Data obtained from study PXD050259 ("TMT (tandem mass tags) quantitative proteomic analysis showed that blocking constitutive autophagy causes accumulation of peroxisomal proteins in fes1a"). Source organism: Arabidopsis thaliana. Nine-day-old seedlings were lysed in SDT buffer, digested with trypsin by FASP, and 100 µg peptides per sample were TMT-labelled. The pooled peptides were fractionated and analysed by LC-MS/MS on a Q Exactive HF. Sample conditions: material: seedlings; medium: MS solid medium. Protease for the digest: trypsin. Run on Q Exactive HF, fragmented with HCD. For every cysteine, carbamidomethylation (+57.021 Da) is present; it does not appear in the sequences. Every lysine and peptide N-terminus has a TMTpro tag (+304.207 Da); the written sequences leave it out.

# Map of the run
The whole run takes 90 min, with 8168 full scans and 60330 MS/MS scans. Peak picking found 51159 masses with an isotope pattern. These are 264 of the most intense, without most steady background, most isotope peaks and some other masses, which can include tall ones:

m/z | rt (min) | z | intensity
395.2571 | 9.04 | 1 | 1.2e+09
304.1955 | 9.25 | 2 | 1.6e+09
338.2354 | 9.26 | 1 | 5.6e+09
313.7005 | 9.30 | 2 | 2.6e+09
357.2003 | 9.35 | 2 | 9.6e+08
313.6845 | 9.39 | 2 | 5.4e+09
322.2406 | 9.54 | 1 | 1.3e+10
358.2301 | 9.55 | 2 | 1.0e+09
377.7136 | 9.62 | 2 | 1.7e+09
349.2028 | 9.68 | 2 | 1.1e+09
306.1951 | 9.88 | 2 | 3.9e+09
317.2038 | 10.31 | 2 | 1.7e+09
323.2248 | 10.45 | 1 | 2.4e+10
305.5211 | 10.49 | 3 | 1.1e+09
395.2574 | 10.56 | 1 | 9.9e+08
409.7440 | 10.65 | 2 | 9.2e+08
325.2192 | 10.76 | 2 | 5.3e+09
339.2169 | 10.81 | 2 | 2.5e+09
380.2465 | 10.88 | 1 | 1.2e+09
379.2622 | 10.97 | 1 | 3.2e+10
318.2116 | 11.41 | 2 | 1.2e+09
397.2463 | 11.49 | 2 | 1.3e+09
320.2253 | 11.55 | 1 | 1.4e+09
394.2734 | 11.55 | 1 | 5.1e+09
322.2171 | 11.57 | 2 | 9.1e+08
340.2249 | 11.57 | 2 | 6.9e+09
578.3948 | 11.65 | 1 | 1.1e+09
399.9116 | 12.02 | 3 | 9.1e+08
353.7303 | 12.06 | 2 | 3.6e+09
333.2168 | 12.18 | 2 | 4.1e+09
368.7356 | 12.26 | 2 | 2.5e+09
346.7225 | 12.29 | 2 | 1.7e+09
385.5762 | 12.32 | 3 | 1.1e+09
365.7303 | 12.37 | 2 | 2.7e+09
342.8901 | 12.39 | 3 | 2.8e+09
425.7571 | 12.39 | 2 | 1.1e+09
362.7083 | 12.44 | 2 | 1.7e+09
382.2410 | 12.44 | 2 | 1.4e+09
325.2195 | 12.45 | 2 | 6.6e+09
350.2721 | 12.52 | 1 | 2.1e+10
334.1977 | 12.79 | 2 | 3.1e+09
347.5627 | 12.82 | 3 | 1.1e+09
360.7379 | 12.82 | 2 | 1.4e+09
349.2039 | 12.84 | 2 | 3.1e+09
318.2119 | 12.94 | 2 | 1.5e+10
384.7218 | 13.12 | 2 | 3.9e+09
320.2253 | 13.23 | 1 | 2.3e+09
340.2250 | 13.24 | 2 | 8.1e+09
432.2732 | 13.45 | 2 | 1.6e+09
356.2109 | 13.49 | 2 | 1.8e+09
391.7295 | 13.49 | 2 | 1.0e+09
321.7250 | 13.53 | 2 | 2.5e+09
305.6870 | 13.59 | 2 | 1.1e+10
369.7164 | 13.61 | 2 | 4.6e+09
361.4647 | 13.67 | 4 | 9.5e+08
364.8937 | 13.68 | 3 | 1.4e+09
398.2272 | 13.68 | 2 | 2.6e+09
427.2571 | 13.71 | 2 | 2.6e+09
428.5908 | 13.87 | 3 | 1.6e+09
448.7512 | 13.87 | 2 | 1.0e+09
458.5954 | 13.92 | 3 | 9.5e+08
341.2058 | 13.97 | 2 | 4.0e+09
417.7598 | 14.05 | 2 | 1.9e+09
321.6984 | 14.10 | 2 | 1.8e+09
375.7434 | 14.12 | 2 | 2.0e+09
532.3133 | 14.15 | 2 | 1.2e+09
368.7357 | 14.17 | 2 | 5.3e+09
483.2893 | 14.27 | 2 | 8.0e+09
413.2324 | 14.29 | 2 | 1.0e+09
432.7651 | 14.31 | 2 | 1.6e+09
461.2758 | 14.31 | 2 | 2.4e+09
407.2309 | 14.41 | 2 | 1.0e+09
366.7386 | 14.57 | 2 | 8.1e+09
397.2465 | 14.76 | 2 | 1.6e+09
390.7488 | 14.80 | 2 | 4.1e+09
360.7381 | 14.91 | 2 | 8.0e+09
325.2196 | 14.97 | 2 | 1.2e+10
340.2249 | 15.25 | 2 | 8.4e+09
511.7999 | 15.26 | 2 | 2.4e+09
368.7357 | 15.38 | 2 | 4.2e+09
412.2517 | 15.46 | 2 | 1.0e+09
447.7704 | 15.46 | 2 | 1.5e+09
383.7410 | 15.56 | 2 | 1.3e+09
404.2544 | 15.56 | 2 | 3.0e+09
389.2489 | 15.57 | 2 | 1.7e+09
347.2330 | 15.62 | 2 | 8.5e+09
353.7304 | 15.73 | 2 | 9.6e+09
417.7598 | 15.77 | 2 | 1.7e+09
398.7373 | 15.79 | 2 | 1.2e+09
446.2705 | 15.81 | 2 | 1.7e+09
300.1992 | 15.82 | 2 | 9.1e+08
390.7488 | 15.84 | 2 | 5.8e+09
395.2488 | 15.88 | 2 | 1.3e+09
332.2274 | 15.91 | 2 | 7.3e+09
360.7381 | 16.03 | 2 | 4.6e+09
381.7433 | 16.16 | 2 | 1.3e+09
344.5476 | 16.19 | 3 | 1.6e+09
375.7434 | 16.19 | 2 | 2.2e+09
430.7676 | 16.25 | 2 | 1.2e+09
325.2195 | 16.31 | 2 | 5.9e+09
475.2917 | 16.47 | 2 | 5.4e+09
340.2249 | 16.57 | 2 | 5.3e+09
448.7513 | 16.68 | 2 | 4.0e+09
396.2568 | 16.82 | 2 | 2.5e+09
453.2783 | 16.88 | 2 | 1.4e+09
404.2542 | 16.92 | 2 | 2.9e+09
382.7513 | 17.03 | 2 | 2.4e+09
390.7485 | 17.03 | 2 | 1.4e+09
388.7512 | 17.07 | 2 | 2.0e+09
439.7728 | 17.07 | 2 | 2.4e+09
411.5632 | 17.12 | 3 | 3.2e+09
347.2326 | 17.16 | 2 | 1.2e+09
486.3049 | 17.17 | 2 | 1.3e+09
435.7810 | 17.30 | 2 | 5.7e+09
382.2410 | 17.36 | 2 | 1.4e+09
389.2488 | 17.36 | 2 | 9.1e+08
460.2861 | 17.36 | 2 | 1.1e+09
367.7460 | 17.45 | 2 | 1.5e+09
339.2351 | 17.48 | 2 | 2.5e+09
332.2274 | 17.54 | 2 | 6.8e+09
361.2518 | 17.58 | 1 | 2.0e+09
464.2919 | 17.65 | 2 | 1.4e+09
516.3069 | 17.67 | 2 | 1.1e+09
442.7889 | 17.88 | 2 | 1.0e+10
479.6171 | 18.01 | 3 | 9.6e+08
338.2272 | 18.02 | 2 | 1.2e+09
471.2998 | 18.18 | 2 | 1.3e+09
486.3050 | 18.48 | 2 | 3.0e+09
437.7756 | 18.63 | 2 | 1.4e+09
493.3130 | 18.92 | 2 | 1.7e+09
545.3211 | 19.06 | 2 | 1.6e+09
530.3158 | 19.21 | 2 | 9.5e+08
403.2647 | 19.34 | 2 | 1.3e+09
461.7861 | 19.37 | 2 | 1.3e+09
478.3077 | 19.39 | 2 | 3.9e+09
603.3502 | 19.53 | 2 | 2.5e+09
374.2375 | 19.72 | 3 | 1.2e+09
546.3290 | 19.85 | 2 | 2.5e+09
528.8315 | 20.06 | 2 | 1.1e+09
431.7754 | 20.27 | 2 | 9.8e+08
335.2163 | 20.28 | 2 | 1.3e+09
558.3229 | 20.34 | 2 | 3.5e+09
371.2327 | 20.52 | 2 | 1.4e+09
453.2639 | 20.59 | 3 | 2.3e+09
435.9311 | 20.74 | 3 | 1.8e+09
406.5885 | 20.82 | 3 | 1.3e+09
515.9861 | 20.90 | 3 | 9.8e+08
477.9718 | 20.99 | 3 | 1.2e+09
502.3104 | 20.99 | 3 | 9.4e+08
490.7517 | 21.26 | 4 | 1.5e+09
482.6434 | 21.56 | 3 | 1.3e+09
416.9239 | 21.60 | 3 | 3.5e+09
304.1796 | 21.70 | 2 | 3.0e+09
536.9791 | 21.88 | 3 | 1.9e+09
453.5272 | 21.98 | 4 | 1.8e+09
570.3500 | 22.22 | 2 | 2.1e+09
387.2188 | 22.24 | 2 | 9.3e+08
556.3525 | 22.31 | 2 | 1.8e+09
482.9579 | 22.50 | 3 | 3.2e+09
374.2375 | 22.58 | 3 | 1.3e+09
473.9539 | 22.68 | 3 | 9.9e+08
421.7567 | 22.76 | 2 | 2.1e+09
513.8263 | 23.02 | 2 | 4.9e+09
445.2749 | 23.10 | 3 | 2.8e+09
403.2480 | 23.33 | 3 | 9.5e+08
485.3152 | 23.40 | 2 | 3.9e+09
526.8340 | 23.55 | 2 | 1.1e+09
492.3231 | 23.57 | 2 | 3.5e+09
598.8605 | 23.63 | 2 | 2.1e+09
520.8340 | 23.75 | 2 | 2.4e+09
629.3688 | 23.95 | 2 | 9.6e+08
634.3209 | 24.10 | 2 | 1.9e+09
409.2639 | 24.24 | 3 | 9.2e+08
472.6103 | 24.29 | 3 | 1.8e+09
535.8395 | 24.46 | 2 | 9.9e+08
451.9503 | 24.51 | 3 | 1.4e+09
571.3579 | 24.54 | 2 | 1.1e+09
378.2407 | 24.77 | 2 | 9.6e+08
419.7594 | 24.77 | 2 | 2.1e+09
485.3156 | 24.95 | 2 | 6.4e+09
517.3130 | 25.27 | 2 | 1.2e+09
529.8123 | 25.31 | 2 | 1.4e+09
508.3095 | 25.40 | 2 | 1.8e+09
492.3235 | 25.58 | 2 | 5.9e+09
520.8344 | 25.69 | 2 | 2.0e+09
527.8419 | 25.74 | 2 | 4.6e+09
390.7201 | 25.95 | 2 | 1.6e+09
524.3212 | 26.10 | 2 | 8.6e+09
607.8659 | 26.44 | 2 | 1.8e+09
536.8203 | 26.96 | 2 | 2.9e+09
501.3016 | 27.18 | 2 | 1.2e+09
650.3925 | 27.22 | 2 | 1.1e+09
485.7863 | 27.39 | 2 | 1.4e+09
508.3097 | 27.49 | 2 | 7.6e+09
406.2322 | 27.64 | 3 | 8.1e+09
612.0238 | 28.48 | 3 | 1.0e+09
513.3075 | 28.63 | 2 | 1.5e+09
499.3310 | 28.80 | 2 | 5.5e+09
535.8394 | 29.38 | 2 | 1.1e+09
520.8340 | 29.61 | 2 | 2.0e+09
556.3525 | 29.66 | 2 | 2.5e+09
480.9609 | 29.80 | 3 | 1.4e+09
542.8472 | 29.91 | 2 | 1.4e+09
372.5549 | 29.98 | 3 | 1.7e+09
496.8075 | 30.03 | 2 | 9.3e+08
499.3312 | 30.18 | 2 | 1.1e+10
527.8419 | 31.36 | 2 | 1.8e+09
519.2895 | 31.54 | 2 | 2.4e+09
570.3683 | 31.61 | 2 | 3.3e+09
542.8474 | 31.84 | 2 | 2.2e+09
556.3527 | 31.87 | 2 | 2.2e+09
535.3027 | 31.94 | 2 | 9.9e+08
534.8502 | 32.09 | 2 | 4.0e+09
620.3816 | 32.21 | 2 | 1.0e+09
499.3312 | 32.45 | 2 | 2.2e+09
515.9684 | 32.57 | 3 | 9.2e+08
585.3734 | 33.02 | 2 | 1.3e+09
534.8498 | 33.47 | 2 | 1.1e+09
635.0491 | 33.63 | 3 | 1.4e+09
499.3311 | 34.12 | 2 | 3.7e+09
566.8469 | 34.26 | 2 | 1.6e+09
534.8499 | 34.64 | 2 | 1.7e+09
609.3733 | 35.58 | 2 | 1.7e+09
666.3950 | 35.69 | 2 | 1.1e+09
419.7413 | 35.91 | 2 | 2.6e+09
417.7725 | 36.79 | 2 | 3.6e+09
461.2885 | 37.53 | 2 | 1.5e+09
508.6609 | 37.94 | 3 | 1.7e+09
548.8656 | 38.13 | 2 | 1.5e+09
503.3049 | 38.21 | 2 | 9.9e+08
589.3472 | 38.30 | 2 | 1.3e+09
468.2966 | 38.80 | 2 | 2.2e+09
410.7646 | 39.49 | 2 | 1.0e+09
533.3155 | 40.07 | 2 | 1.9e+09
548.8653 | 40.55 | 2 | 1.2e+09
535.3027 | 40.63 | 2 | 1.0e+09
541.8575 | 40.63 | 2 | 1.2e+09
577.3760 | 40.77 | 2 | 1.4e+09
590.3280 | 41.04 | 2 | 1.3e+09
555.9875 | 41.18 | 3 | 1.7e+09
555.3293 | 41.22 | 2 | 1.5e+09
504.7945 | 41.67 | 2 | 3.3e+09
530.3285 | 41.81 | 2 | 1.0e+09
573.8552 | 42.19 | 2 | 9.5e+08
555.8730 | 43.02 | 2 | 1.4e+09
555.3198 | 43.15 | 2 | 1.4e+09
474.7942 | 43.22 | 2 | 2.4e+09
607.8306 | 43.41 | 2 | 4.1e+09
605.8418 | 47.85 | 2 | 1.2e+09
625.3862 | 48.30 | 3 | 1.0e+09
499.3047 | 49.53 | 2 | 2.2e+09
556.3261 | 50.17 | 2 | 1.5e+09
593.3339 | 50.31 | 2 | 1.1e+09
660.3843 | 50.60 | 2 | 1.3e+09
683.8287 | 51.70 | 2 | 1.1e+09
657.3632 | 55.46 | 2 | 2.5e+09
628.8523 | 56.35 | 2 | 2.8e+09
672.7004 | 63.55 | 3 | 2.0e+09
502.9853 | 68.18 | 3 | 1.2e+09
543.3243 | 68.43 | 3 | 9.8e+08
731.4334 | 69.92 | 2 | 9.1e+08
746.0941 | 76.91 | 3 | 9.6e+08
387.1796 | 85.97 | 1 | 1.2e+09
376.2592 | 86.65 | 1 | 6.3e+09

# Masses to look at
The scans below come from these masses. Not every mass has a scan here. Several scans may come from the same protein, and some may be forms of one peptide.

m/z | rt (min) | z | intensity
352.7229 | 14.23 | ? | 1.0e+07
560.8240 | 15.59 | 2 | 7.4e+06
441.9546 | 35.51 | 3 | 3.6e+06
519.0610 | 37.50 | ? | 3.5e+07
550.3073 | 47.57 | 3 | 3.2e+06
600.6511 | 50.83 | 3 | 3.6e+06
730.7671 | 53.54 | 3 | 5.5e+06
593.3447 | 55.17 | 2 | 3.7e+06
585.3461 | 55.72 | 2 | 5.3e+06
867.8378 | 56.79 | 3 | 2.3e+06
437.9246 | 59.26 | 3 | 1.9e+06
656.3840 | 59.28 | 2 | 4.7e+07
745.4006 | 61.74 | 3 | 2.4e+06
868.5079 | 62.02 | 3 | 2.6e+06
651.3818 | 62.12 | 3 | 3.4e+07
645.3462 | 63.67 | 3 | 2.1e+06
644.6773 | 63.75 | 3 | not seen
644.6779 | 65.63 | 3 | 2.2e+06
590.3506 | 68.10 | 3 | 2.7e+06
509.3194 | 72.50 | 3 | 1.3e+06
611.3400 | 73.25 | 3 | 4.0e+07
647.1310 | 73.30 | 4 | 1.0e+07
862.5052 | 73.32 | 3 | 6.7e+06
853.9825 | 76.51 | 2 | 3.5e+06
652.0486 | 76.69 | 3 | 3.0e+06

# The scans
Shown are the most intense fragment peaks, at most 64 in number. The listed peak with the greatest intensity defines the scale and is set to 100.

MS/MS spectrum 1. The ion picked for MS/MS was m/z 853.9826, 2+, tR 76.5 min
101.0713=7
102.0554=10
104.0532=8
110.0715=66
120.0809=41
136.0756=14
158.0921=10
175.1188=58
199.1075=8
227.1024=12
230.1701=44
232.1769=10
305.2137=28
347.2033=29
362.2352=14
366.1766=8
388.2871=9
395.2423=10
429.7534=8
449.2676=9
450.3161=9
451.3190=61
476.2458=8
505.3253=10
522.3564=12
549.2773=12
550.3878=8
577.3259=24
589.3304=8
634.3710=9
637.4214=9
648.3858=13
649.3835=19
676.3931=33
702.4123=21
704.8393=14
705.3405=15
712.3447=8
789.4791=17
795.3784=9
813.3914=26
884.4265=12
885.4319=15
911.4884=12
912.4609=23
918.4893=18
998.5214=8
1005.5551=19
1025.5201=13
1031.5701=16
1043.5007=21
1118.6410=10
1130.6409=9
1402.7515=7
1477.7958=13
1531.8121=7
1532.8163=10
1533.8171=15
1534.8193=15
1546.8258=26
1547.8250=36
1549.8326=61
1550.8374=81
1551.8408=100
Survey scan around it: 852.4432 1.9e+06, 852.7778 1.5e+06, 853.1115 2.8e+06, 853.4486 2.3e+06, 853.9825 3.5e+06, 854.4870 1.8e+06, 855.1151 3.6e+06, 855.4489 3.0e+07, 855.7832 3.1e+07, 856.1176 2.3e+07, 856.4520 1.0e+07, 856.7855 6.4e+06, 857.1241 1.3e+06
Best candidate: GSQVISEIIETAR
Certainty: near certain, 99%
Alternatives: nothing close
Protein: hypothetical protein (AT9943_LOCUS4530, A0A7G2E270)
Fragment matches:
101.0713 → Imm-Q
102.0554 → Imm-E
158.0921 → y1-NH3
175.1188 → y1
305.2137 → intact tag
347.2033 → y3
362.2352 → b1
449.2676 → b2
476.2458 → y4
577.3259 → b3
589.3304 → y5
676.3931 → b4
702.4123 → y6
789.4791 → b5
918.4893 → y8
1005.5551 → b7
1031.5701 → y9
1118.6410 → b8
1130.6409 → y10

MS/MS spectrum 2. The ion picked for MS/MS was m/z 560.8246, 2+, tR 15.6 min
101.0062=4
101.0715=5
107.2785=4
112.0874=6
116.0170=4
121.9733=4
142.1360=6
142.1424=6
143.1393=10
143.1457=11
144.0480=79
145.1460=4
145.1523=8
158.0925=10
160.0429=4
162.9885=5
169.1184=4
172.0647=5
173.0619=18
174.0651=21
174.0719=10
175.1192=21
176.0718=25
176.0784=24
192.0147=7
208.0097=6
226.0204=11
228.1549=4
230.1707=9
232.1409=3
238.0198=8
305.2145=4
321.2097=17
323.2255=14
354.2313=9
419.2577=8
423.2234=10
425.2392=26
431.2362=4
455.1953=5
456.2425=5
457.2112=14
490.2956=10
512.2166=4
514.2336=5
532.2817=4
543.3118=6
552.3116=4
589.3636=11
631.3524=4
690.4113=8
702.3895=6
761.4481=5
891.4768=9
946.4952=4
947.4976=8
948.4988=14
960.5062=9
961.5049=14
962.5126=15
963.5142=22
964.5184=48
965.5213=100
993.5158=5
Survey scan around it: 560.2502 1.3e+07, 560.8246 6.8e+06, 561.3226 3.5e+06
Best candidate: NAVTAQGR
Certainty: very likely, 90%
Alternatives: nothing close
Protein: Probable pectinesterase/pectinesterase inhibitor 51 (PME51, Q9LXD9)
Fragment matches:
101.0715 → Imm-Q
112.0874 → Imm-R-NH3
158.0925 → y1-NH3
175.1192 → y1
232.1409 → y2
305.2145 → intact tag
419.2577 → b1
431.2362 → y4
490.2956 → b2
532.2817 → y5
552.3116 → p-NH3^2
589.3636 → b3
631.3524 → y6
690.4113 → b4
702.3895 → y7
761.4481 → b5

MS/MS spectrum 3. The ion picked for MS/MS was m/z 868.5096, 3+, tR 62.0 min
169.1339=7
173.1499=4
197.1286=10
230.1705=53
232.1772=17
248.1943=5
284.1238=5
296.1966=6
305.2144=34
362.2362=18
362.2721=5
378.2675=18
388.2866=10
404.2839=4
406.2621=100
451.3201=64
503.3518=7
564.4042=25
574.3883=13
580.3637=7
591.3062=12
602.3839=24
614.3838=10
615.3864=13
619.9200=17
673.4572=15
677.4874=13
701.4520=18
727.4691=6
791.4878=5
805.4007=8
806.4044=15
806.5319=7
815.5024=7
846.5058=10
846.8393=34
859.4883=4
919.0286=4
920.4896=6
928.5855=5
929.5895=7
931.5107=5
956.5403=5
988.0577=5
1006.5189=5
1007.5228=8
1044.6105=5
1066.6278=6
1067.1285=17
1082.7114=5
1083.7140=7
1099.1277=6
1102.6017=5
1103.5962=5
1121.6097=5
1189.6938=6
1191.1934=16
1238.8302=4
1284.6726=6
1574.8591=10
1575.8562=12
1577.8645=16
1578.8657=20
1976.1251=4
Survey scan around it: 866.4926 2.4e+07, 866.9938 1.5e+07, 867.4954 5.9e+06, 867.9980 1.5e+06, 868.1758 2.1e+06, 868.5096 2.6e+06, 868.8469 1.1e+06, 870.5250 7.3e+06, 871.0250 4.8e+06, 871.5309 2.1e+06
Best candidate: TPVVM(ox)GDEVDKEILK via the M+2 peak
Certainty: near certain, 99%
Alternatives: nothing close
Protein: T-complex protein 1 subunit zeta 2 (CCT6B, Q8L7N0)
Fragment matches:
296.1966 → int PVV
305.2144 → intact tag
378.2675 → a1
406.2621 → b1
451.3201 → y1
564.4042 → y2
574.3883 → a3
602.3839 → b3
619.9200 → y5^2
673.4572 → a4
677.4874 → y3
701.4520 → b4
791.4878 → y8^2
806.5319 → y4
846.5058 → p-CH4SO^3
846.8393 → p-CH4SO^3 iso1
956.5403 → b7-CH4SO
1238.8302 → y5

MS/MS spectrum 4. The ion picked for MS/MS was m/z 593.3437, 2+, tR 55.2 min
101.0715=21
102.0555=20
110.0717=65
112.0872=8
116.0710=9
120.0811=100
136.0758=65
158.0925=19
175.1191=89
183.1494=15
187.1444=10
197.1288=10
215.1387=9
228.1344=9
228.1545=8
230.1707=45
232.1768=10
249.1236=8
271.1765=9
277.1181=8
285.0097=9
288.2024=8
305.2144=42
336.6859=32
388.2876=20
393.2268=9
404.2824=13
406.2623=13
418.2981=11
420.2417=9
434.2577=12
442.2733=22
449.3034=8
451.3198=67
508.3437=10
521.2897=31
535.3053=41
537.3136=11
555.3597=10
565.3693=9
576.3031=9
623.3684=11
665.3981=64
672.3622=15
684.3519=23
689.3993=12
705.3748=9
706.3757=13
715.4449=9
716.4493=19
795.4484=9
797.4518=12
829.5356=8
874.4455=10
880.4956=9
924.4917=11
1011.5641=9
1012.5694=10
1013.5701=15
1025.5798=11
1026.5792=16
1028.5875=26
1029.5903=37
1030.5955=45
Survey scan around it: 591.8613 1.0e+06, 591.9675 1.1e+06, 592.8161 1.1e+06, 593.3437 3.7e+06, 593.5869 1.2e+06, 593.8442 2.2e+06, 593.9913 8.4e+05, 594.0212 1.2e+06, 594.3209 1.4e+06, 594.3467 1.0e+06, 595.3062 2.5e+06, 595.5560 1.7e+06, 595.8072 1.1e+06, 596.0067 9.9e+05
Best candidate: TDYLTLR
Certainty: near certain, 99%
Alternatives: nothing close
Protein: MLO-like protein 8 (MLO8, O22757) (or a close relative)
Fragment matches:
112.0872 → Imm-R-NH3
136.0758 → Imm-Y
158.0925 → y1-NH3
175.1191 → y1
271.1765 → y2-NH3
288.2024 → y2
305.2144 → intact tag
406.2623 → b1
521.2897 → b2
665.3981 → y5
684.3519 → b3
1011.5641 → b6
1012.5694 → b6 iso1

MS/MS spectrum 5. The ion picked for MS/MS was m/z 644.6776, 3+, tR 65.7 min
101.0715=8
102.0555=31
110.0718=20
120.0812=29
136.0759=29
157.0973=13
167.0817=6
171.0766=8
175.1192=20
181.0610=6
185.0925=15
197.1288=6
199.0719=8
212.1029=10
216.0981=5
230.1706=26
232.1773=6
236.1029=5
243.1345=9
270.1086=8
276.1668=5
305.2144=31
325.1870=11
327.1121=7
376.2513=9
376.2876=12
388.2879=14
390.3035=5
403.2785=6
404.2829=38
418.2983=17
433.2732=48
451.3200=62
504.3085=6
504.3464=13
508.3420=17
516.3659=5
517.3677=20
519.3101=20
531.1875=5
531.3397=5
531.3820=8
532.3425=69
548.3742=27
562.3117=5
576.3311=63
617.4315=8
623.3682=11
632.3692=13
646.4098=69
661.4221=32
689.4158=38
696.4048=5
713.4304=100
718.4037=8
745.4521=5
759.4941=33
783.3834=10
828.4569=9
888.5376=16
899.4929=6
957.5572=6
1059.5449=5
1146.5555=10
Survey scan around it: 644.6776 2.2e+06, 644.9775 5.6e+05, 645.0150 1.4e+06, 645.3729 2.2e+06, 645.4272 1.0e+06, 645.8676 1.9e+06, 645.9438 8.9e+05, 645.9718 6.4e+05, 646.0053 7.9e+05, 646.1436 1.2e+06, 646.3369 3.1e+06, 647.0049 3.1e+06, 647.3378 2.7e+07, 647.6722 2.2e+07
Best candidate: VN(deam)GIPSCADPNLLTR
Certainty: near certain, 99%
Alternatives: nothing close
Protein: Probable beta-D-xylosidase 7 (BXL7, Q9SGZ5)
Fragment matches:
175.1192 → y1
276.1668 → y2
305.2144 → intact tag
325.1870 → int PNL
376.2876 → a1
404.2829 → b1
519.3101 → b2
531.1875 → int PSCAD
576.3311 → b3
661.4221 → a4
689.4158 → b4
696.4048 → y6-NH3
713.4304 → y6
828.4569 → y7
899.4929 → y8
1146.5555 → y10

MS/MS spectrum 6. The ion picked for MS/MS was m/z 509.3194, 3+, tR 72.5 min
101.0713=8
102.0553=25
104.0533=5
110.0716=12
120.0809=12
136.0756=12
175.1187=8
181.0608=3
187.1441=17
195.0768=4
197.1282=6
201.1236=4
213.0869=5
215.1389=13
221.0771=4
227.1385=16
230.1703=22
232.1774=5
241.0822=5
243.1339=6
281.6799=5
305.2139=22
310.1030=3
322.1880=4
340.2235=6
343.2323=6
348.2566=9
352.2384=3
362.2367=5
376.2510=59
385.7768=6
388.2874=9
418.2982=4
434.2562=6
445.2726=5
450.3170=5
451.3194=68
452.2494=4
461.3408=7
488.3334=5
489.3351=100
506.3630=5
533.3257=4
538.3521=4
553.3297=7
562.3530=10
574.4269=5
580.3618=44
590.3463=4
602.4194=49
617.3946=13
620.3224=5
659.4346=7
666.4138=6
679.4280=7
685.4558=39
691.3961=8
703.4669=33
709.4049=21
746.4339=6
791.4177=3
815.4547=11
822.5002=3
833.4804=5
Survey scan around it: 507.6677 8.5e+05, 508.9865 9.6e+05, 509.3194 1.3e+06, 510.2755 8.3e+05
Best candidate: ALLTLEEK via the M+1 peak
Certainty: very likely, 90%
Alternatives: nothing close
Fragment matches:
102.0553 → Imm-E
187.1441 → int LT-CO
197.1282 → int LT-H2O
215.1389 → int LT
243.1339 → int LE
281.6799 → y2-H2O^2
305.2139 → intact tag
348.2566 → a1
376.2510 → b1
451.3194 → y1
461.3408 → a2
489.3351 → b2
562.3530 → y2-H2O
574.4269 → a3
580.3618 → y2
602.4194 → b3
685.4558 → b4-H2O
691.3961 → y3-H2O
703.4669 → b4
709.4049 → y3

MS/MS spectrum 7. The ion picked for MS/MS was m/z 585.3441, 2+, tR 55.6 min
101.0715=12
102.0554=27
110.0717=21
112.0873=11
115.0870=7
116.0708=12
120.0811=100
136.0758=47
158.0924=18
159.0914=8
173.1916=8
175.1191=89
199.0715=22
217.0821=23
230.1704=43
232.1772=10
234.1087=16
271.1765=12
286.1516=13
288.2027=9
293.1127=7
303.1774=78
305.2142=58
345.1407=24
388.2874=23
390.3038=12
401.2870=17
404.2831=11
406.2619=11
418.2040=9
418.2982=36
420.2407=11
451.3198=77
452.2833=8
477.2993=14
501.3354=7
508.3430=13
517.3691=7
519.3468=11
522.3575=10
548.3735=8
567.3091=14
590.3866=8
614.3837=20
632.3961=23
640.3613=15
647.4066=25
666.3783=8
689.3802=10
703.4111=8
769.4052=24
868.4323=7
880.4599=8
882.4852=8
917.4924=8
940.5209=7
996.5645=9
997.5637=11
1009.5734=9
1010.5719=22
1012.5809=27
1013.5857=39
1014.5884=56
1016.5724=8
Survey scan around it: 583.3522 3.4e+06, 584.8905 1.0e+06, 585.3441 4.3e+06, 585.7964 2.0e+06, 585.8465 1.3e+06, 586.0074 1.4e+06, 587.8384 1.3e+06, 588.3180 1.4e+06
Best candidate: TAYELIR
Certainty: very likely, 85%
Alternatives: TAYELLR (long shot, 10%)
Protein: Alpha/beta-Hydrolases superfamily protein (MAGL16, Q8VZV6)
Fragment matches for the leading candidate:
102.0554 → Imm-E
112.0873 → Imm-R-NH3
136.0758 → Imm-Y
158.0924 → y1-NH3
175.1191 → y1
271.1765 → y2-NH3
288.2027 → y2
305.2142 → intact tag
401.2870 → y3
406.2619 → b1
477.2993 → b2
640.3613 → b3
769.4052 → b4
882.4852 → b5

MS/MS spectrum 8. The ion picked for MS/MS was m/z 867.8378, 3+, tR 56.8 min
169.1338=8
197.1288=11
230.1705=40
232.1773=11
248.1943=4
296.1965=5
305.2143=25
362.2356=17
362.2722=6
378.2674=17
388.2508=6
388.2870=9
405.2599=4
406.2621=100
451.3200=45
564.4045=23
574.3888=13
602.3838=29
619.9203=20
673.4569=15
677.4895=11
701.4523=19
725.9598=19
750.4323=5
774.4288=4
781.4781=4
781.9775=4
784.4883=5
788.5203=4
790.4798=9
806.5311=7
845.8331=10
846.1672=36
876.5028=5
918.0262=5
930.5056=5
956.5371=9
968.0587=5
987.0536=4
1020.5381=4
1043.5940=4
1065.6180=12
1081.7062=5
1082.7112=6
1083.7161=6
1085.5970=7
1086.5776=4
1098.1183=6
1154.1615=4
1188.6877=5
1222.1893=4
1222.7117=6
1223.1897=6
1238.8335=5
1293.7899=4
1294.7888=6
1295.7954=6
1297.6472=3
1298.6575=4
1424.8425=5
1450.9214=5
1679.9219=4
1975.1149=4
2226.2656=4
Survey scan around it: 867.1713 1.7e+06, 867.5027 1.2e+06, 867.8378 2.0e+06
Best candidate: TPVVM(ox)GDEVDKEILK
Certainty: near certain, 99%
Alternatives: nothing close
Protein: T-complex protein 1 subunit zeta 2 (CCT6B, Q8L7N0)
Fragment matches:
169.1338 → int PV-CO
197.1288 → int PV
296.1965 → int PVV
305.2143 → intact tag
378.2674 → a1
406.2621 → b1
451.3200 → y1
564.4045 → y2
574.3888 → a3
602.3838 → b3
619.9203 → y5^2
673.4569 → a4
677.4895 → y3
701.4523 → b4
784.4883 → b5-CH4SO
788.5203 → y4-H2O
806.5311 → y4
956.5371 → b7-CH4SO
1020.5381 → b7
1238.8335 → y5

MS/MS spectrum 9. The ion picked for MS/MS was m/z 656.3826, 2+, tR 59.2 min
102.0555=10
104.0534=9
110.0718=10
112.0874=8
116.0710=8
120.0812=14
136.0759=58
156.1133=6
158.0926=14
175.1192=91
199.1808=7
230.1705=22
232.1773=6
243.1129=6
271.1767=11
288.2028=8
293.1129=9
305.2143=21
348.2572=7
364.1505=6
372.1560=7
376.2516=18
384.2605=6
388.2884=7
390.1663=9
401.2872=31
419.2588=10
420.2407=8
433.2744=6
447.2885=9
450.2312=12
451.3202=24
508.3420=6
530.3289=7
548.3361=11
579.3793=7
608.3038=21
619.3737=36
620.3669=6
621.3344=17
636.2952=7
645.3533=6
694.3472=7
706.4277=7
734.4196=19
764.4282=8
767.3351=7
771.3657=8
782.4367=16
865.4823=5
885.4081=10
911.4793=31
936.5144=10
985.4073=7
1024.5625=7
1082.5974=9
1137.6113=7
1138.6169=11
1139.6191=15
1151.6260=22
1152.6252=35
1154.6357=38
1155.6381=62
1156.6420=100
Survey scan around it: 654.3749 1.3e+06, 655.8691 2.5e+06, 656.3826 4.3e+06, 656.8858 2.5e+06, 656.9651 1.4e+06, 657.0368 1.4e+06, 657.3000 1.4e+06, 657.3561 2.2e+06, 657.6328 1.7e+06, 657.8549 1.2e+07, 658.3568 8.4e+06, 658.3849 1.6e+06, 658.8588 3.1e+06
Against scan 7, this peptide measures about 142.08 Da heavier. Recurring here: that scan's y1, y2 and y3. Shifted by that mass: that scan's b1 to 548.3361 (b3 here), b2 to 619.3737 (b4 here), b3 to 782.4367 (b5 here), b4 to 911.4793 (b6 here), b5 to 1024.5625 (b7 here).
Best candidate: AATAYELIR
Certainty: near certain, 99%
Alternatives: nothing close
Protein: Alpha/beta-Hydrolases superfamily protein (MAGL16, Q8VZV6)
Fragment matches:
102.0555 → Imm-E
112.0874 → Imm-R-NH3
136.0759 → Imm-Y
158.0926 → y1-NH3
175.1192 → y1
271.1767 → y2-NH3
288.2028 → y2
305.2143 → intact tag
348.2572 → a1
364.1505 → int AYE
376.2516 → b1
384.2605 → y3-NH3
401.2872 → y3
447.2885 → b2
530.3289 → y4
548.3361 → b3
619.3737 → b4
764.4282 → y6
782.4367 → b5
865.4823 → y7
911.4793 → b6
936.5144 → y8
1024.5625 → b7

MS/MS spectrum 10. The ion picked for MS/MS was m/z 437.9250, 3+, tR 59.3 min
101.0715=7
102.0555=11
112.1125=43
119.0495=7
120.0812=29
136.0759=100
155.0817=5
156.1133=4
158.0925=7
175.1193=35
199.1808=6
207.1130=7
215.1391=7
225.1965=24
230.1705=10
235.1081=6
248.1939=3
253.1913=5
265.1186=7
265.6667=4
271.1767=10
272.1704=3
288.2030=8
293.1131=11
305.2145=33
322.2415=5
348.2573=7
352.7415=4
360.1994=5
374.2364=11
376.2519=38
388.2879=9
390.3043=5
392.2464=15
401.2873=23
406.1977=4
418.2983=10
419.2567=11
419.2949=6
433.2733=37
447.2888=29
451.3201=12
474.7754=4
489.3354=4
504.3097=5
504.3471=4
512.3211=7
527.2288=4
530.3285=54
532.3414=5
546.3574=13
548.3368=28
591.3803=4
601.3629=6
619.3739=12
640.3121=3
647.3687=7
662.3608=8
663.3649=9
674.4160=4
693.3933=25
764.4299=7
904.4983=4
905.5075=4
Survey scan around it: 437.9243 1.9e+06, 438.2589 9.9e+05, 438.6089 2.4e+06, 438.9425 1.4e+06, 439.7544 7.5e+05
The same neutral mass as scan 9, at another charge and at about the same time. The peaks in common include that scan's b2, b3, b4, y1, y2, y3, y4 and y6.
Best candidate: AATAYELIR
Certainty: near certain, 99%
Alternatives: nothing close
Protein: Alpha/beta-Hydrolases superfamily protein (MAGL16, Q8VZV6)
Fragment matches:
102.0555 → Imm-E
136.0759 → Imm-Y
158.0925 → y1-NH3
175.1193 → y1
207.1130 → int AY-CO
235.1081 → int AY
265.1186 → int YE-CO
265.6667 → y4^2
271.1767 → y2-NH3
288.2030 → y2
293.1131 → int YE
305.2145 → intact tag
348.2573 → a1
376.2519 → b1
401.2873 → y3
406.1977 → int YEL
419.2949 → a2
447.2888 → b2
512.3211 → y4-H2O
530.3285 → y4
548.3368 → b3
591.3803 → a4
601.3629 → b4-H2O
619.3739 → b4
693.3933 → y5
764.4299 → y6

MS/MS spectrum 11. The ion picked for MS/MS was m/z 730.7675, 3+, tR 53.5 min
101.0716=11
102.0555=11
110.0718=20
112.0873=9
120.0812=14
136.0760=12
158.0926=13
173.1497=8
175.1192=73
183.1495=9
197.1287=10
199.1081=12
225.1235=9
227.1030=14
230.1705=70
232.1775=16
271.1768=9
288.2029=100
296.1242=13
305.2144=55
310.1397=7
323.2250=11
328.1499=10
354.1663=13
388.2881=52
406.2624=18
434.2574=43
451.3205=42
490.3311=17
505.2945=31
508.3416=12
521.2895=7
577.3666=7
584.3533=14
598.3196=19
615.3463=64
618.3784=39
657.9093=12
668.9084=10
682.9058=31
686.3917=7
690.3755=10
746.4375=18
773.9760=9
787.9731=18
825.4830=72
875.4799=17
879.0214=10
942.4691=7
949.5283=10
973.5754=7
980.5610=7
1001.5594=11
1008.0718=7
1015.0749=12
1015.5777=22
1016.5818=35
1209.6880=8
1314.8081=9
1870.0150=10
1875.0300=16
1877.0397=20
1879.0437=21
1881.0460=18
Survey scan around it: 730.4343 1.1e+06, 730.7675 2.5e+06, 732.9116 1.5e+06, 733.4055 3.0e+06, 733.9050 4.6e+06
Best candidate: EALQEGKPIPTELR via the M+1 peak
Certainty: near certain, 99%
Alternatives: nothing close
Protein: hypothetical protein (AT9943_LOCUS4530, A0A7G2E270)
Fragment matches:
101.0716 → Imm-Q
102.0555 → Imm-E
112.0873 → Imm-R-NH3
158.0926 → y1-NH3
175.1192 → y1
199.1081 → int PT
271.1768 → y2-NH3
288.2029 → y2
305.2144 → intact tag
310.1397 → int PTE-H2O
328.1499 → int PTE
406.2624 → a1
434.2574 → b1
490.3311 → int GK
505.2945 → b2
598.3196 → y5-NH3
615.3463 → y5
618.3784 → b3
657.9093 → y9^2
682.9058 → b7^2
746.4375 → b4
787.9731 → b9^2
825.4830 → y7
875.4799 → b5
1314.8081 → y9

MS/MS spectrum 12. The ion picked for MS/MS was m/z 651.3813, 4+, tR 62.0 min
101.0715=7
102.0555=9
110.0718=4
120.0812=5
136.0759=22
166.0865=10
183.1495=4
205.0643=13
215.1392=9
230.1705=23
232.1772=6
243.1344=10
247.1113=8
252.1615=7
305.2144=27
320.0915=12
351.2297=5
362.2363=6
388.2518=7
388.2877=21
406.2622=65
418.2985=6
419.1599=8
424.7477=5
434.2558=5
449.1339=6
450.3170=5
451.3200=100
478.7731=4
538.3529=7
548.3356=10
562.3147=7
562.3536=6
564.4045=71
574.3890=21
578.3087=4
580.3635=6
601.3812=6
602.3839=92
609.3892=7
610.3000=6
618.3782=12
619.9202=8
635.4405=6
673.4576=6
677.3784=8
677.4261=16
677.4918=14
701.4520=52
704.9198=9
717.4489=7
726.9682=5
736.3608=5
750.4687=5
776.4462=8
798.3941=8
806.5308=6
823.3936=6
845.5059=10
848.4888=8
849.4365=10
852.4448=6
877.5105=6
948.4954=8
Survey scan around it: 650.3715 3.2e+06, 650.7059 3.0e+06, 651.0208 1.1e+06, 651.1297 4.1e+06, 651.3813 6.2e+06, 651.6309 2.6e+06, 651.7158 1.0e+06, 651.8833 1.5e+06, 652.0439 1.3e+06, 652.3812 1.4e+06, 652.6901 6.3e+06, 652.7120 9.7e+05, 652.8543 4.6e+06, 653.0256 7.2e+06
Best candidate: TPVVM(ox)GDEVDKEILK via the M+1 peak
Certainty: near certain, 99%
Alternatives: nothing close
Protein: T-complex protein 1 subunit zeta 2 (CCT6B, Q8L7N0)
Fragment matches:
102.0555 → Imm-E
205.0643 → int M(ox)G
215.1392 → int EI-CO
243.1344 → int EI
247.1113 → int VM(ox)
305.2144 → intact tag
320.0915 → int M(ox)GD
406.2622 → b1
419.1599 → int VM(ox)GD
449.1339 → int M(ox)GDE
451.3200 → y1
548.3356 → int DK
562.3536 → int KE
564.4045 → y2
574.3890 → a3
602.3839 → b3
619.9202 → y5^2
673.4576 → a4
677.3784 → int DKE
677.4918 → y3
701.4520 → b4
726.9682 → y7^2
776.4462 → int EVDK
806.5308 → y4
848.4888 → b5
877.5105 → y10^2

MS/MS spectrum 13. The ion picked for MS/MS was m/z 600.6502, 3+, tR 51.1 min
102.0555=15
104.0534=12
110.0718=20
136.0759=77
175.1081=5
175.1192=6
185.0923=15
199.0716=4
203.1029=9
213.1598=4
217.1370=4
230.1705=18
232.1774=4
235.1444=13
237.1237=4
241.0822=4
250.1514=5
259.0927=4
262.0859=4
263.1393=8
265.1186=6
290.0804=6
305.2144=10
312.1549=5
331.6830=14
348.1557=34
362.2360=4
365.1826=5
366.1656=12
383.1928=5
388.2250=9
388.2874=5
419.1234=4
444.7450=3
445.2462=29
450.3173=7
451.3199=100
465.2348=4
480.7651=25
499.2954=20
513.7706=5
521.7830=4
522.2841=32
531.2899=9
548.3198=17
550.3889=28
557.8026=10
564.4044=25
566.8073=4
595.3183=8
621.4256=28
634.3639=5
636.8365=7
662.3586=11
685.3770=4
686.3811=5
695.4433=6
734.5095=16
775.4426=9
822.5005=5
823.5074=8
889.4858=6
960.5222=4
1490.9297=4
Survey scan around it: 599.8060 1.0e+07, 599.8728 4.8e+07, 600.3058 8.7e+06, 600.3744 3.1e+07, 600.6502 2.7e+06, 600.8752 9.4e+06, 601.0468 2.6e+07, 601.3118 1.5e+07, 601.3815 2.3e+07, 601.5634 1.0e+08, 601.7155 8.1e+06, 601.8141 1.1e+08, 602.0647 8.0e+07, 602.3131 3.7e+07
Best candidate: unassigned
A peptide near this m/z would explain some peaks: GHYLNATAGTCEEMIK (4+, m/z 601.56): y1 451.3199, b2 499.2954, y2 564.4044, b3 662.3586, y3 695.4433, b4 775.4426, b5 889.4858, b6 960.5222

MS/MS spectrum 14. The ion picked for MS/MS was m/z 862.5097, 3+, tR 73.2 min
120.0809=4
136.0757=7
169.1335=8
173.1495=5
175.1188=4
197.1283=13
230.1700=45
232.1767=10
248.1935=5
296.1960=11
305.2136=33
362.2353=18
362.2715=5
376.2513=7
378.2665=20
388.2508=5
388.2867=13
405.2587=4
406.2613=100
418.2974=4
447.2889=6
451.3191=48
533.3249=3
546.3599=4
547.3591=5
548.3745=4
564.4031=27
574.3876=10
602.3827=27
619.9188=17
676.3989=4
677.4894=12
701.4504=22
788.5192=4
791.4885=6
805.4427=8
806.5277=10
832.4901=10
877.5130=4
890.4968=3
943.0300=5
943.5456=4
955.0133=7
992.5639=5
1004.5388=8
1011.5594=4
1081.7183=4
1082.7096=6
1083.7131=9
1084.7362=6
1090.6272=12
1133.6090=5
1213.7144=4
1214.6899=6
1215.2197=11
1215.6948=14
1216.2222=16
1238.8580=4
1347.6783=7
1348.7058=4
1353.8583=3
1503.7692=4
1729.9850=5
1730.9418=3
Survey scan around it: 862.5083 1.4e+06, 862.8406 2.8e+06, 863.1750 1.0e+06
Against scan 8, the neutral mass is about 15.98 Da lighter. Shared peaks include that scan's b1, b3, b4, y1, y2, y3, y4 and y5^2. Moved by the same mass: scan 8's b7 to 1004.5388.
Best candidate: TPVVMGDEVDKEILK
Certainty: near certain, 99%
Alternatives: nothing close
Protein: T-complex protein 1 subunit zeta 2 (CCT6B, Q8L7N0)
Fragment matches:
169.1335 → int PV-CO
197.1283 → int PV
296.1960 → int PVV
305.2136 → intact tag
378.2665 → a1
406.2613 → b1
451.3191 → y1
564.4031 → y2
574.3876 → a3
602.3827 → b3
619.9188 → y5^2
677.4894 → y3
701.4504 → b4
788.5192 → y4-H2O
791.4885 → y8^2
806.5277 → y4
832.4901 → b5
877.5130 → y10^2
890.4968 → b11^2
943.0300 → y11^2
955.0133 → b12^2
992.5639 → y12^2
1004.5388 → b7
1011.5594 → b13^2
1090.6272 → y14^2
1347.6783 → b10
1353.8583 → y6

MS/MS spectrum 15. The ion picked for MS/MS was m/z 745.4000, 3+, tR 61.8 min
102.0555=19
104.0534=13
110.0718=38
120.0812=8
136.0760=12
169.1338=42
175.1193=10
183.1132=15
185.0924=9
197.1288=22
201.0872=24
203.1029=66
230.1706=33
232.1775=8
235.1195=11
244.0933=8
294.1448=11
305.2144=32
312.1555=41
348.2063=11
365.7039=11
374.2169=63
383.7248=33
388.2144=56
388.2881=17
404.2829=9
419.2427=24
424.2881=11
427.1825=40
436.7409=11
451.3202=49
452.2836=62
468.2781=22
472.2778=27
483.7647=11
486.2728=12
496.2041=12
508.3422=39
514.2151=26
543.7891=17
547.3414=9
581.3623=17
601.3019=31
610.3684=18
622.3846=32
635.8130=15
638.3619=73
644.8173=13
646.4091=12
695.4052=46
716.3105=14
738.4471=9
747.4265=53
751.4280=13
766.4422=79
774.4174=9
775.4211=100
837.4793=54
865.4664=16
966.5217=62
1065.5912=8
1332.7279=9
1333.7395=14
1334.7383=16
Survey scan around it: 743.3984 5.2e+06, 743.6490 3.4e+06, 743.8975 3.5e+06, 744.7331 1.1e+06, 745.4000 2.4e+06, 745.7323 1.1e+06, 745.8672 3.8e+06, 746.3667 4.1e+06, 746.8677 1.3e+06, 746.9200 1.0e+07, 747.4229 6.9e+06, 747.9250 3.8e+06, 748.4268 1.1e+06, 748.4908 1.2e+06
Best candidate: YLGGAAEVTAMNENGK via the M+1 peak
Certainty: near certain, 99%
Alternatives: nothing close
Protein: Putative peptide transporter protein (At1g64500, Q8VZN7)
Fragment matches:
102.0555 → Imm-E
104.0534 → Imm-M
136.0760 → Imm-Y
305.2144 → intact tag
451.3202 → y1
468.2781 → b1
508.3422 → y2
581.3623 → b2
622.3846 → y3
695.4052 → b4
738.4471 → a5
751.4280 → y4
766.4422 → b5
837.4793 → b6
865.4664 → y5
966.5217 → b7
1065.5912 → b8

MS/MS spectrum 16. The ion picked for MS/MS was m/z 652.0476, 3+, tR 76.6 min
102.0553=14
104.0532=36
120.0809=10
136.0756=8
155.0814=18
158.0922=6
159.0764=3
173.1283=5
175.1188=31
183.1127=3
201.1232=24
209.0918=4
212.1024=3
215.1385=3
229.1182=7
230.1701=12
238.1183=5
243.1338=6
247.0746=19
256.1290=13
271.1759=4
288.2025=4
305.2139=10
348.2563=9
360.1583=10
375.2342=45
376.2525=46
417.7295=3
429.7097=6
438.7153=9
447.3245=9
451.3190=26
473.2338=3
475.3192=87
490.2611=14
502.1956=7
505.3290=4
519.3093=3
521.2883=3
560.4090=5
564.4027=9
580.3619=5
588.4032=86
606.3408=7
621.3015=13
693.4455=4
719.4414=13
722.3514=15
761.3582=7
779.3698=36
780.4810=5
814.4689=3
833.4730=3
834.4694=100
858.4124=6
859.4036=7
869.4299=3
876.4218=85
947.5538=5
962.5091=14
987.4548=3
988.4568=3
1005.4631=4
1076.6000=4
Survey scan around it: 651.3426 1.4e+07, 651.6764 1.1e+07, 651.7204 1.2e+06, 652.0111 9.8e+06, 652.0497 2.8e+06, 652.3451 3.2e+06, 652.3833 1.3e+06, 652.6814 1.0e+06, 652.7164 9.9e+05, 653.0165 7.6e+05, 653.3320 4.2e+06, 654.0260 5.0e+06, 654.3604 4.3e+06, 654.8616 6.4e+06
Best candidate: DVSLDAGVLSELK
Certainty: near certain, 99%
Alternatives: nothing close
Protein: Putative peptide transporter protein (At1g64500, Q8VZN7)
Fragment matches:
102.0553 → Imm-E
305.2139 → intact tag
451.3190 → y1
519.3093 → b2
564.4027 → y2
606.3408 → b3
693.4455 → y3
780.4810 → y4
962.5091 → b7
Probably mixed in: AVLMDLEPGTMDSLR (3+, m/z 651.34): y1 175.1188, y2 288.2025, y3 375.2342, b2 475.3192, y4 490.2611, b3 588.4032, y5 621.3015, b4 719.4414, y6 722.3514, y7 779.3698, b5 834.4694, y8 876.4218, b6 947.5538, y9 1005.4631, b7 1076.6000

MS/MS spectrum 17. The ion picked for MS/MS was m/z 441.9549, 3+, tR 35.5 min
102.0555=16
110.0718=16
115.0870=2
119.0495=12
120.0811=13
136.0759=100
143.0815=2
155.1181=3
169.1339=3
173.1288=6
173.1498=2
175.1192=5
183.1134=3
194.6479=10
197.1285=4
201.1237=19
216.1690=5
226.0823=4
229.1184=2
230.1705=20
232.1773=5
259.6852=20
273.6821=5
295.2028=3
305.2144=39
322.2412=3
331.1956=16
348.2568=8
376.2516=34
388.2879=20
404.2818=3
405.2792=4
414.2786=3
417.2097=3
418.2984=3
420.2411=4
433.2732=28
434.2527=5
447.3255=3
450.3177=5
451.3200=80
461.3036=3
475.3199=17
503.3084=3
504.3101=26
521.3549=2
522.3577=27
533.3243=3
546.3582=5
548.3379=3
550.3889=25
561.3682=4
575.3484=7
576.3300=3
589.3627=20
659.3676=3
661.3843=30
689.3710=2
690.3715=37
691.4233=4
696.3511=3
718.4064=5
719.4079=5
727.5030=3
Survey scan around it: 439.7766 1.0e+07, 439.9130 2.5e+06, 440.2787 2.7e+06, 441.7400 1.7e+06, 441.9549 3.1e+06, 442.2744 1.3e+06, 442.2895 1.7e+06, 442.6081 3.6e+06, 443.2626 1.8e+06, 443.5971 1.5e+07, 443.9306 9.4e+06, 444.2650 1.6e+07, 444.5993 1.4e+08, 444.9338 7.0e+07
Best candidate: AVADVLK
Certainty: toss-up, 60%
Alternatives: AVADVIK (long shot, 10%)
Protein: Probable beta-D-xylosidase 7 (BXL7, Q9SGZ5) (or a close relative), if the peptide is right
Fragment matches for the leading candidate:
305.2144 → intact tag
348.2568 → a1
376.2516 → b1
447.3255 → a2
451.3200 → y1
475.3199 → b2
546.3582 → b3
661.3843 → b4

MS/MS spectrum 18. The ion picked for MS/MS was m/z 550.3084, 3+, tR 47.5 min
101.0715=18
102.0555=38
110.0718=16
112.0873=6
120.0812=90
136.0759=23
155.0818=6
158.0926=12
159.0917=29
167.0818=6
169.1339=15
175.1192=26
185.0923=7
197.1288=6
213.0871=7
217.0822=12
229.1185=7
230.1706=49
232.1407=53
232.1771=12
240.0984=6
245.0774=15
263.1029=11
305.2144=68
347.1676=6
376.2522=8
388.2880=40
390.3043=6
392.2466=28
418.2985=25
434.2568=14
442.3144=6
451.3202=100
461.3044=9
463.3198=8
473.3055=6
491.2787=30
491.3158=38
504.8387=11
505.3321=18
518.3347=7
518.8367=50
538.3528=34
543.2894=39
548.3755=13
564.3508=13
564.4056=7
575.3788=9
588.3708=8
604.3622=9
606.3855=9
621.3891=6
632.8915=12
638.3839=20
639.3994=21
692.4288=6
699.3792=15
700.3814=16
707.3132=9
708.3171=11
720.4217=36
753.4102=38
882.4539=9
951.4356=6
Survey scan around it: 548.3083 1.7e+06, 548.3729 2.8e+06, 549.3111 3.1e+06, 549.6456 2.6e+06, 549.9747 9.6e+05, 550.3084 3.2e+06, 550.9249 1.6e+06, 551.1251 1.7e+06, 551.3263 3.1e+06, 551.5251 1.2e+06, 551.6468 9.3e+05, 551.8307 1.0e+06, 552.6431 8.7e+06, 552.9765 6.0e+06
Best candidate: SVFDEQTSK
Certainty: near certain, 99%
Alternatives: nothing close
Protein: MLO-like protein 8 (MLO8, O22757) (or a close relative)
Fragment matches:
101.0715 → Imm-Q
102.0555 → Imm-E
120.0812 → Imm-F
305.2144 → intact tag
392.2466 → b1
451.3202 → y1
463.3198 → a2
473.3055 → b2-H2O
491.3158 → b2
538.3528 → y2
621.3891 → y3-H2O
638.3839 → b3
639.3994 → y3
753.4102 → b4
882.4539 → b5
Probably mixed in: LSTNVQGVPVDGR (3+, m/z 549.31): y1 175.1192, y2 232.1407, y3 347.1676, b2 505.3321, y5 543.2894, y7 699.3792, b4 720.4217

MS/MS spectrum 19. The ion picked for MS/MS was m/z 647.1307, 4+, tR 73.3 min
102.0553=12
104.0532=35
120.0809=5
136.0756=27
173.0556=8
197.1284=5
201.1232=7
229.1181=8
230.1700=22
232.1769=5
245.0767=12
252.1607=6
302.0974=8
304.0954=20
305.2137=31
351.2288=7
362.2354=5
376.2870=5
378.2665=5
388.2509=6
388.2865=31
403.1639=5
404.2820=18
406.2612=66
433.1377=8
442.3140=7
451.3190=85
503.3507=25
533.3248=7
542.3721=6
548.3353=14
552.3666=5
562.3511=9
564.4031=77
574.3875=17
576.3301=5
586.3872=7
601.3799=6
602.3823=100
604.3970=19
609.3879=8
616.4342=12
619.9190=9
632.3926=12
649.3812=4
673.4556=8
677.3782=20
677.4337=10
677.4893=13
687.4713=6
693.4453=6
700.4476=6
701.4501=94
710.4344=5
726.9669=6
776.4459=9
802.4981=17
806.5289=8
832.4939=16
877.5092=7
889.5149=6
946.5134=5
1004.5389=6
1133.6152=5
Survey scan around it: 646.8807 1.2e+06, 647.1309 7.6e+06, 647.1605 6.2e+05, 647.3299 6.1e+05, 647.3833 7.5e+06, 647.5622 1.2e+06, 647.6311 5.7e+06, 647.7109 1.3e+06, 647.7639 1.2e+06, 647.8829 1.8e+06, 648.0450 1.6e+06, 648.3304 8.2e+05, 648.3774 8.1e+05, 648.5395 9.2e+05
The same neutral mass as scan 14, in a different charge state and at about the same time. Recurring here: scan 14's b5, b7, y1, y2, y3, y4, y5^2 and y10^2.
Best candidate: TPVVMGDEVDKEILK
Certainty: near certain, 99%
Alternatives: nothing close
Protein: T-complex protein 1 subunit zeta 2 (CCT6B, Q8L7N0)
Fragment matches:
102.0553 → Imm-E
104.0532 → Imm-M
173.0556 → int GD
197.1284 → int PV
201.1232 → int EV-CO
229.1181 → int EV
245.0767 → int DE
302.0974 → int GDE
304.0954 → int MGD
305.2137 → intact tag
378.2665 → a1
403.1639 → int VMGD
406.2612 → b1
433.1377 → int MGDE
451.3190 → y1
548.3353 → int DK
562.3511 → int KE
564.4031 → y2
574.3875 → a3
602.3823 → b3
619.9190 → y5^2
673.4556 → a4
677.3782 → int DKE
677.4337 → y6^2
677.4893 → y3
701.4501 → b4
726.9669 → y7^2
776.4459 → int EVDK
806.5289 → y4
832.4939 → b5
877.5092 → y10^2
889.5149 → b6
1004.5389 → b7

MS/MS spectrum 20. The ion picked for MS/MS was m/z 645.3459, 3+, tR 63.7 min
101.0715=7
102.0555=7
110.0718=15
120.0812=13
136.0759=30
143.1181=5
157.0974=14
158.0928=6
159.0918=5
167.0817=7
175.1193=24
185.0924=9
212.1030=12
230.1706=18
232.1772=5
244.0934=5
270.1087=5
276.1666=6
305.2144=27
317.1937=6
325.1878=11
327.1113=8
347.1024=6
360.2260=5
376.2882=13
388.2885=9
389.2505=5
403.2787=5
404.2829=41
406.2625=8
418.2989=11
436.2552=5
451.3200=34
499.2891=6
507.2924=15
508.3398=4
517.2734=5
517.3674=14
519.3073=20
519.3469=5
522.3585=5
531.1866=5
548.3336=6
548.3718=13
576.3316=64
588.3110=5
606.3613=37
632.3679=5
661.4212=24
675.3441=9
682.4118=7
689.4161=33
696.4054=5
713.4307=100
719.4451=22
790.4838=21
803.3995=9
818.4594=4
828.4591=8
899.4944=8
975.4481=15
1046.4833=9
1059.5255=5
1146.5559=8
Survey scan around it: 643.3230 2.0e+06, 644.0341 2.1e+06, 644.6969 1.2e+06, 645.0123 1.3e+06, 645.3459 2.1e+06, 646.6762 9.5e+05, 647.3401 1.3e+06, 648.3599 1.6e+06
Best candidate: VN(deam)GIPSCADPNLLTR via the M+2 peak
Certainty: very likely, 90%
Alternatives: nothing close
Protein: Probable beta-D-xylosidase 7 (BXL7, Q9SGZ5)
Fragment matches:
158.0928 → y1-NH3
175.1193 → y1
276.1666 → y2
305.2144 → intact tag
325.1878 → int PNL
347.1024 → int CAD
376.2882 → a1
389.2505 → y3
404.2829 → b1
519.3073 → b2
531.1866 → int PSCAD
548.3336 → a3
576.3316 → b3
661.4212 → a4
689.4161 → b4
696.4054 → y6-NH3
713.4307 → y6
828.4591 → y7
899.4944 → y8
1059.5255 → y9
1146.5559 → y10

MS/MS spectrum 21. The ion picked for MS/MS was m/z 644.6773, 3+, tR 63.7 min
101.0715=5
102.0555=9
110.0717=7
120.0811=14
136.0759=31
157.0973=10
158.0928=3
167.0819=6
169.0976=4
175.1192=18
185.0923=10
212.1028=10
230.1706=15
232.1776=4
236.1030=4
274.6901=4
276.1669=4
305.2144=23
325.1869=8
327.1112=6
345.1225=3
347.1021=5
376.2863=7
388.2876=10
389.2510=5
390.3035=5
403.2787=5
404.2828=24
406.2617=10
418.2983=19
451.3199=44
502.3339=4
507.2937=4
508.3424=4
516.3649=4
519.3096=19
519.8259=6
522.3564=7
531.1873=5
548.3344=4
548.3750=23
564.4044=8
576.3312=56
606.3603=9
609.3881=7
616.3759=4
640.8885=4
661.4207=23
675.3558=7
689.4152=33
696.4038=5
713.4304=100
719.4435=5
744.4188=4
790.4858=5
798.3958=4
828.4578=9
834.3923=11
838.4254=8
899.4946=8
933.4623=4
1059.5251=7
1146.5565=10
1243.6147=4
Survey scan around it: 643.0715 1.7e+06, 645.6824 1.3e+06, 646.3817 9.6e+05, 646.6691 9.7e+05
The same precursor as scan 5, but 2 min earlier. The peaks in common include scan 5's b3, b4, y1, y2, y6, y7, y8 and y10.
Best candidate: VN(deam)GIPSCADPNLLTR
Certainty: near certain, 99%
Alternatives: nothing close
Protein: Probable beta-D-xylosidase 7 (BXL7, Q9SGZ5)
Fragment matches:
157.0973 → int PS-CO
158.0928 → y1-NH3
167.0819 → int PS-H2O
175.1192 → y1
185.0923 → int PS
212.1028 → int PN
276.1669 → y2
305.2144 → intact tag
325.1869 → int PNL
327.1112 → int PSC-H2O
345.1225 → int PSC
347.1021 → int CAD
376.2863 → a1
389.2510 → y3
404.2828 → b1
502.3339 → y4
519.3096 → b2
531.1873 → int PSCAD
548.3344 → a3
576.3312 → b3
616.3759 → y5
661.4207 → a4
689.4152 → b4
696.4038 → y6-NH3
713.4304 → y6
828.4578 → y7
899.4946 → y8
1059.5251 → y9
1146.5565 → y10
1243.6147 → y11

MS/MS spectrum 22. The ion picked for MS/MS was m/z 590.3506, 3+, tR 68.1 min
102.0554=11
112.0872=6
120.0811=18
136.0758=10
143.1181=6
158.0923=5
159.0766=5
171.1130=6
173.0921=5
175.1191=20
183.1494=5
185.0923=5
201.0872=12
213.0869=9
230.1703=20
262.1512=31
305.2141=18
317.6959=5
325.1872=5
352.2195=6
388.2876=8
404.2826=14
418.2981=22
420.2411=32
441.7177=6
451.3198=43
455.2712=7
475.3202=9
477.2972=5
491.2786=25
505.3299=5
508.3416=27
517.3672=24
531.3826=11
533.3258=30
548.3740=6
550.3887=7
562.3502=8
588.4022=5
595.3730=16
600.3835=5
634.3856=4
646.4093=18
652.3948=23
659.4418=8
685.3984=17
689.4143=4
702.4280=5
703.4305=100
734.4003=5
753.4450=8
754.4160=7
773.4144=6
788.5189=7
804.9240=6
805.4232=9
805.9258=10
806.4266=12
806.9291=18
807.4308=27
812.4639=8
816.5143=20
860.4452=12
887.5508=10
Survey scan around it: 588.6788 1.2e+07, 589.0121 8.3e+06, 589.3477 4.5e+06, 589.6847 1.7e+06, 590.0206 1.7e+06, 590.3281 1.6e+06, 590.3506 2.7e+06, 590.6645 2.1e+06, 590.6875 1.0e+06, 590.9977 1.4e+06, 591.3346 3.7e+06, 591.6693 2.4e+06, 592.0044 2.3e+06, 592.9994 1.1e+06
Best candidate: DLIGIAETGSGK
Certainty: near certain, 99%
Alternatives: nothing close
Protein: DEAD-box ATP-dependent RNA helicase 30 (RH30, Q8W4R3) (or a close relative)
Fragment matches:
102.0554 → Imm-E
305.2141 → intact tag
317.6959 → y4-H2O^2
420.2411 → b1
451.3198 → y1
505.3299 → a2
508.3416 → y2
533.3258 → b2
595.3730 → y3
634.3856 → y4-H2O
646.4093 → b3
652.3948 → y4
703.4305 → b4
753.4450 → y5
788.5189 → a5
816.5143 → b5
887.5508 → b6

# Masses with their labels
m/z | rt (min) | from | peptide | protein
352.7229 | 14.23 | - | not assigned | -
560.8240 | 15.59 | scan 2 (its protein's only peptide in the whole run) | NAVTAQGR | PME51 (rests on one peptide)
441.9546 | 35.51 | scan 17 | AVADVLK (uncertain) | BXL7 (or a close relative), if the peptide is right
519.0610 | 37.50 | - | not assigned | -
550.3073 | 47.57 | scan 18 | SVFDEQTSK | MLO8 (or a close relative)
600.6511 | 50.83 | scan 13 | not assigned | -
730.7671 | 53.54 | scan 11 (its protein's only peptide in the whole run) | EALQEGKPIPTELR via the M+1 peak | hypothetical protein (A0A7G2E270) (rests on one peptide)
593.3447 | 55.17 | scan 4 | TDYLTLR | MLO8 (or a close relative)
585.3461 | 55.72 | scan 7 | TAYELIR | MAGL16
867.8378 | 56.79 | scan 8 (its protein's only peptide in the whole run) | TPVVM(ox)GDEVDKEILK | CCT6B (rests on one peptide)
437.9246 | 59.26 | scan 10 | AATAYELIR | MAGL16
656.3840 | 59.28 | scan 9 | AATAYELIR | MAGL16
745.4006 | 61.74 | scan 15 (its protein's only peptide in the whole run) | YLGGAAEVTAMNENGK via the M+1 peak | Putative peptide transporter protein (Q8VZN7) (rests on one peptide)
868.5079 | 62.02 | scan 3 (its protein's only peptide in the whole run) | TPVVM(ox)GDEVDKEILK via the M+2 peak | CCT6B (rests on one peptide)
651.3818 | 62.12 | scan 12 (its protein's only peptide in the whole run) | TPVVM(ox)GDEVDKEILK via the M+1 peak | CCT6B (rests on one peptide)
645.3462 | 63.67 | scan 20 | VN(deam)GIPSCADPNLLTR via the M+2 peak | BXL7
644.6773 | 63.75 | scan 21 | VN(deam)GIPSCADPNLLTR | BXL7
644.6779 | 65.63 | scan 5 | VN(deam)GIPSCADPNLLTR | BXL7
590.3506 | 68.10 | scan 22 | DLIGIAETGSGK | RH30 (or a close relative)
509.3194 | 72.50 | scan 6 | ALLTLEEK via the M+1 peak | -
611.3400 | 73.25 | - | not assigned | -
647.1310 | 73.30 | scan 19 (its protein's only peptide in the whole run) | TPVVMGDEVDKEILK | CCT6B (rests on one peptide)
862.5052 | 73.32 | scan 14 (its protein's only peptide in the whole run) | TPVVMGDEVDKEILK | CCT6B (rests on one peptide)
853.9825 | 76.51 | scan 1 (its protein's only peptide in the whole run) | GSQVISEIIETAR | hypothetical protein (A0A7G2E270) (rests on one peptide)
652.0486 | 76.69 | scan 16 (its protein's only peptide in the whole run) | DVSLDAGVLSELK | Putative peptide transporter protein (Q8VZN7) (rests on one peptide)

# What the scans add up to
- Scans 1 and 11: 2 peptides of hypothetical protein (AT9943_LOCUS4530, A0A7G2E270). These scans cover residues 34-47 and 124-136 of its 301 residues.
- Scans 4 and 18: 2 peptides of MLO-like protein 8 (MLO8, O22757). These scans cover residues 269-275 and 461-469 of its 593 residues. Each could also come from a close relative.
- Scans 7, 9 and 10: 2 peptides of Alpha/beta-Hydrolases superfamily protein (MAGL16, Q8VZV6). These scans cover residues 230-238 of its 330 residues.
- Scans 15 and 16: 2 peptides of Putative peptide transporter protein (At1g64500, Q8VZN7). These scans cover residues 249-261 and 281-296 of its 368 residues.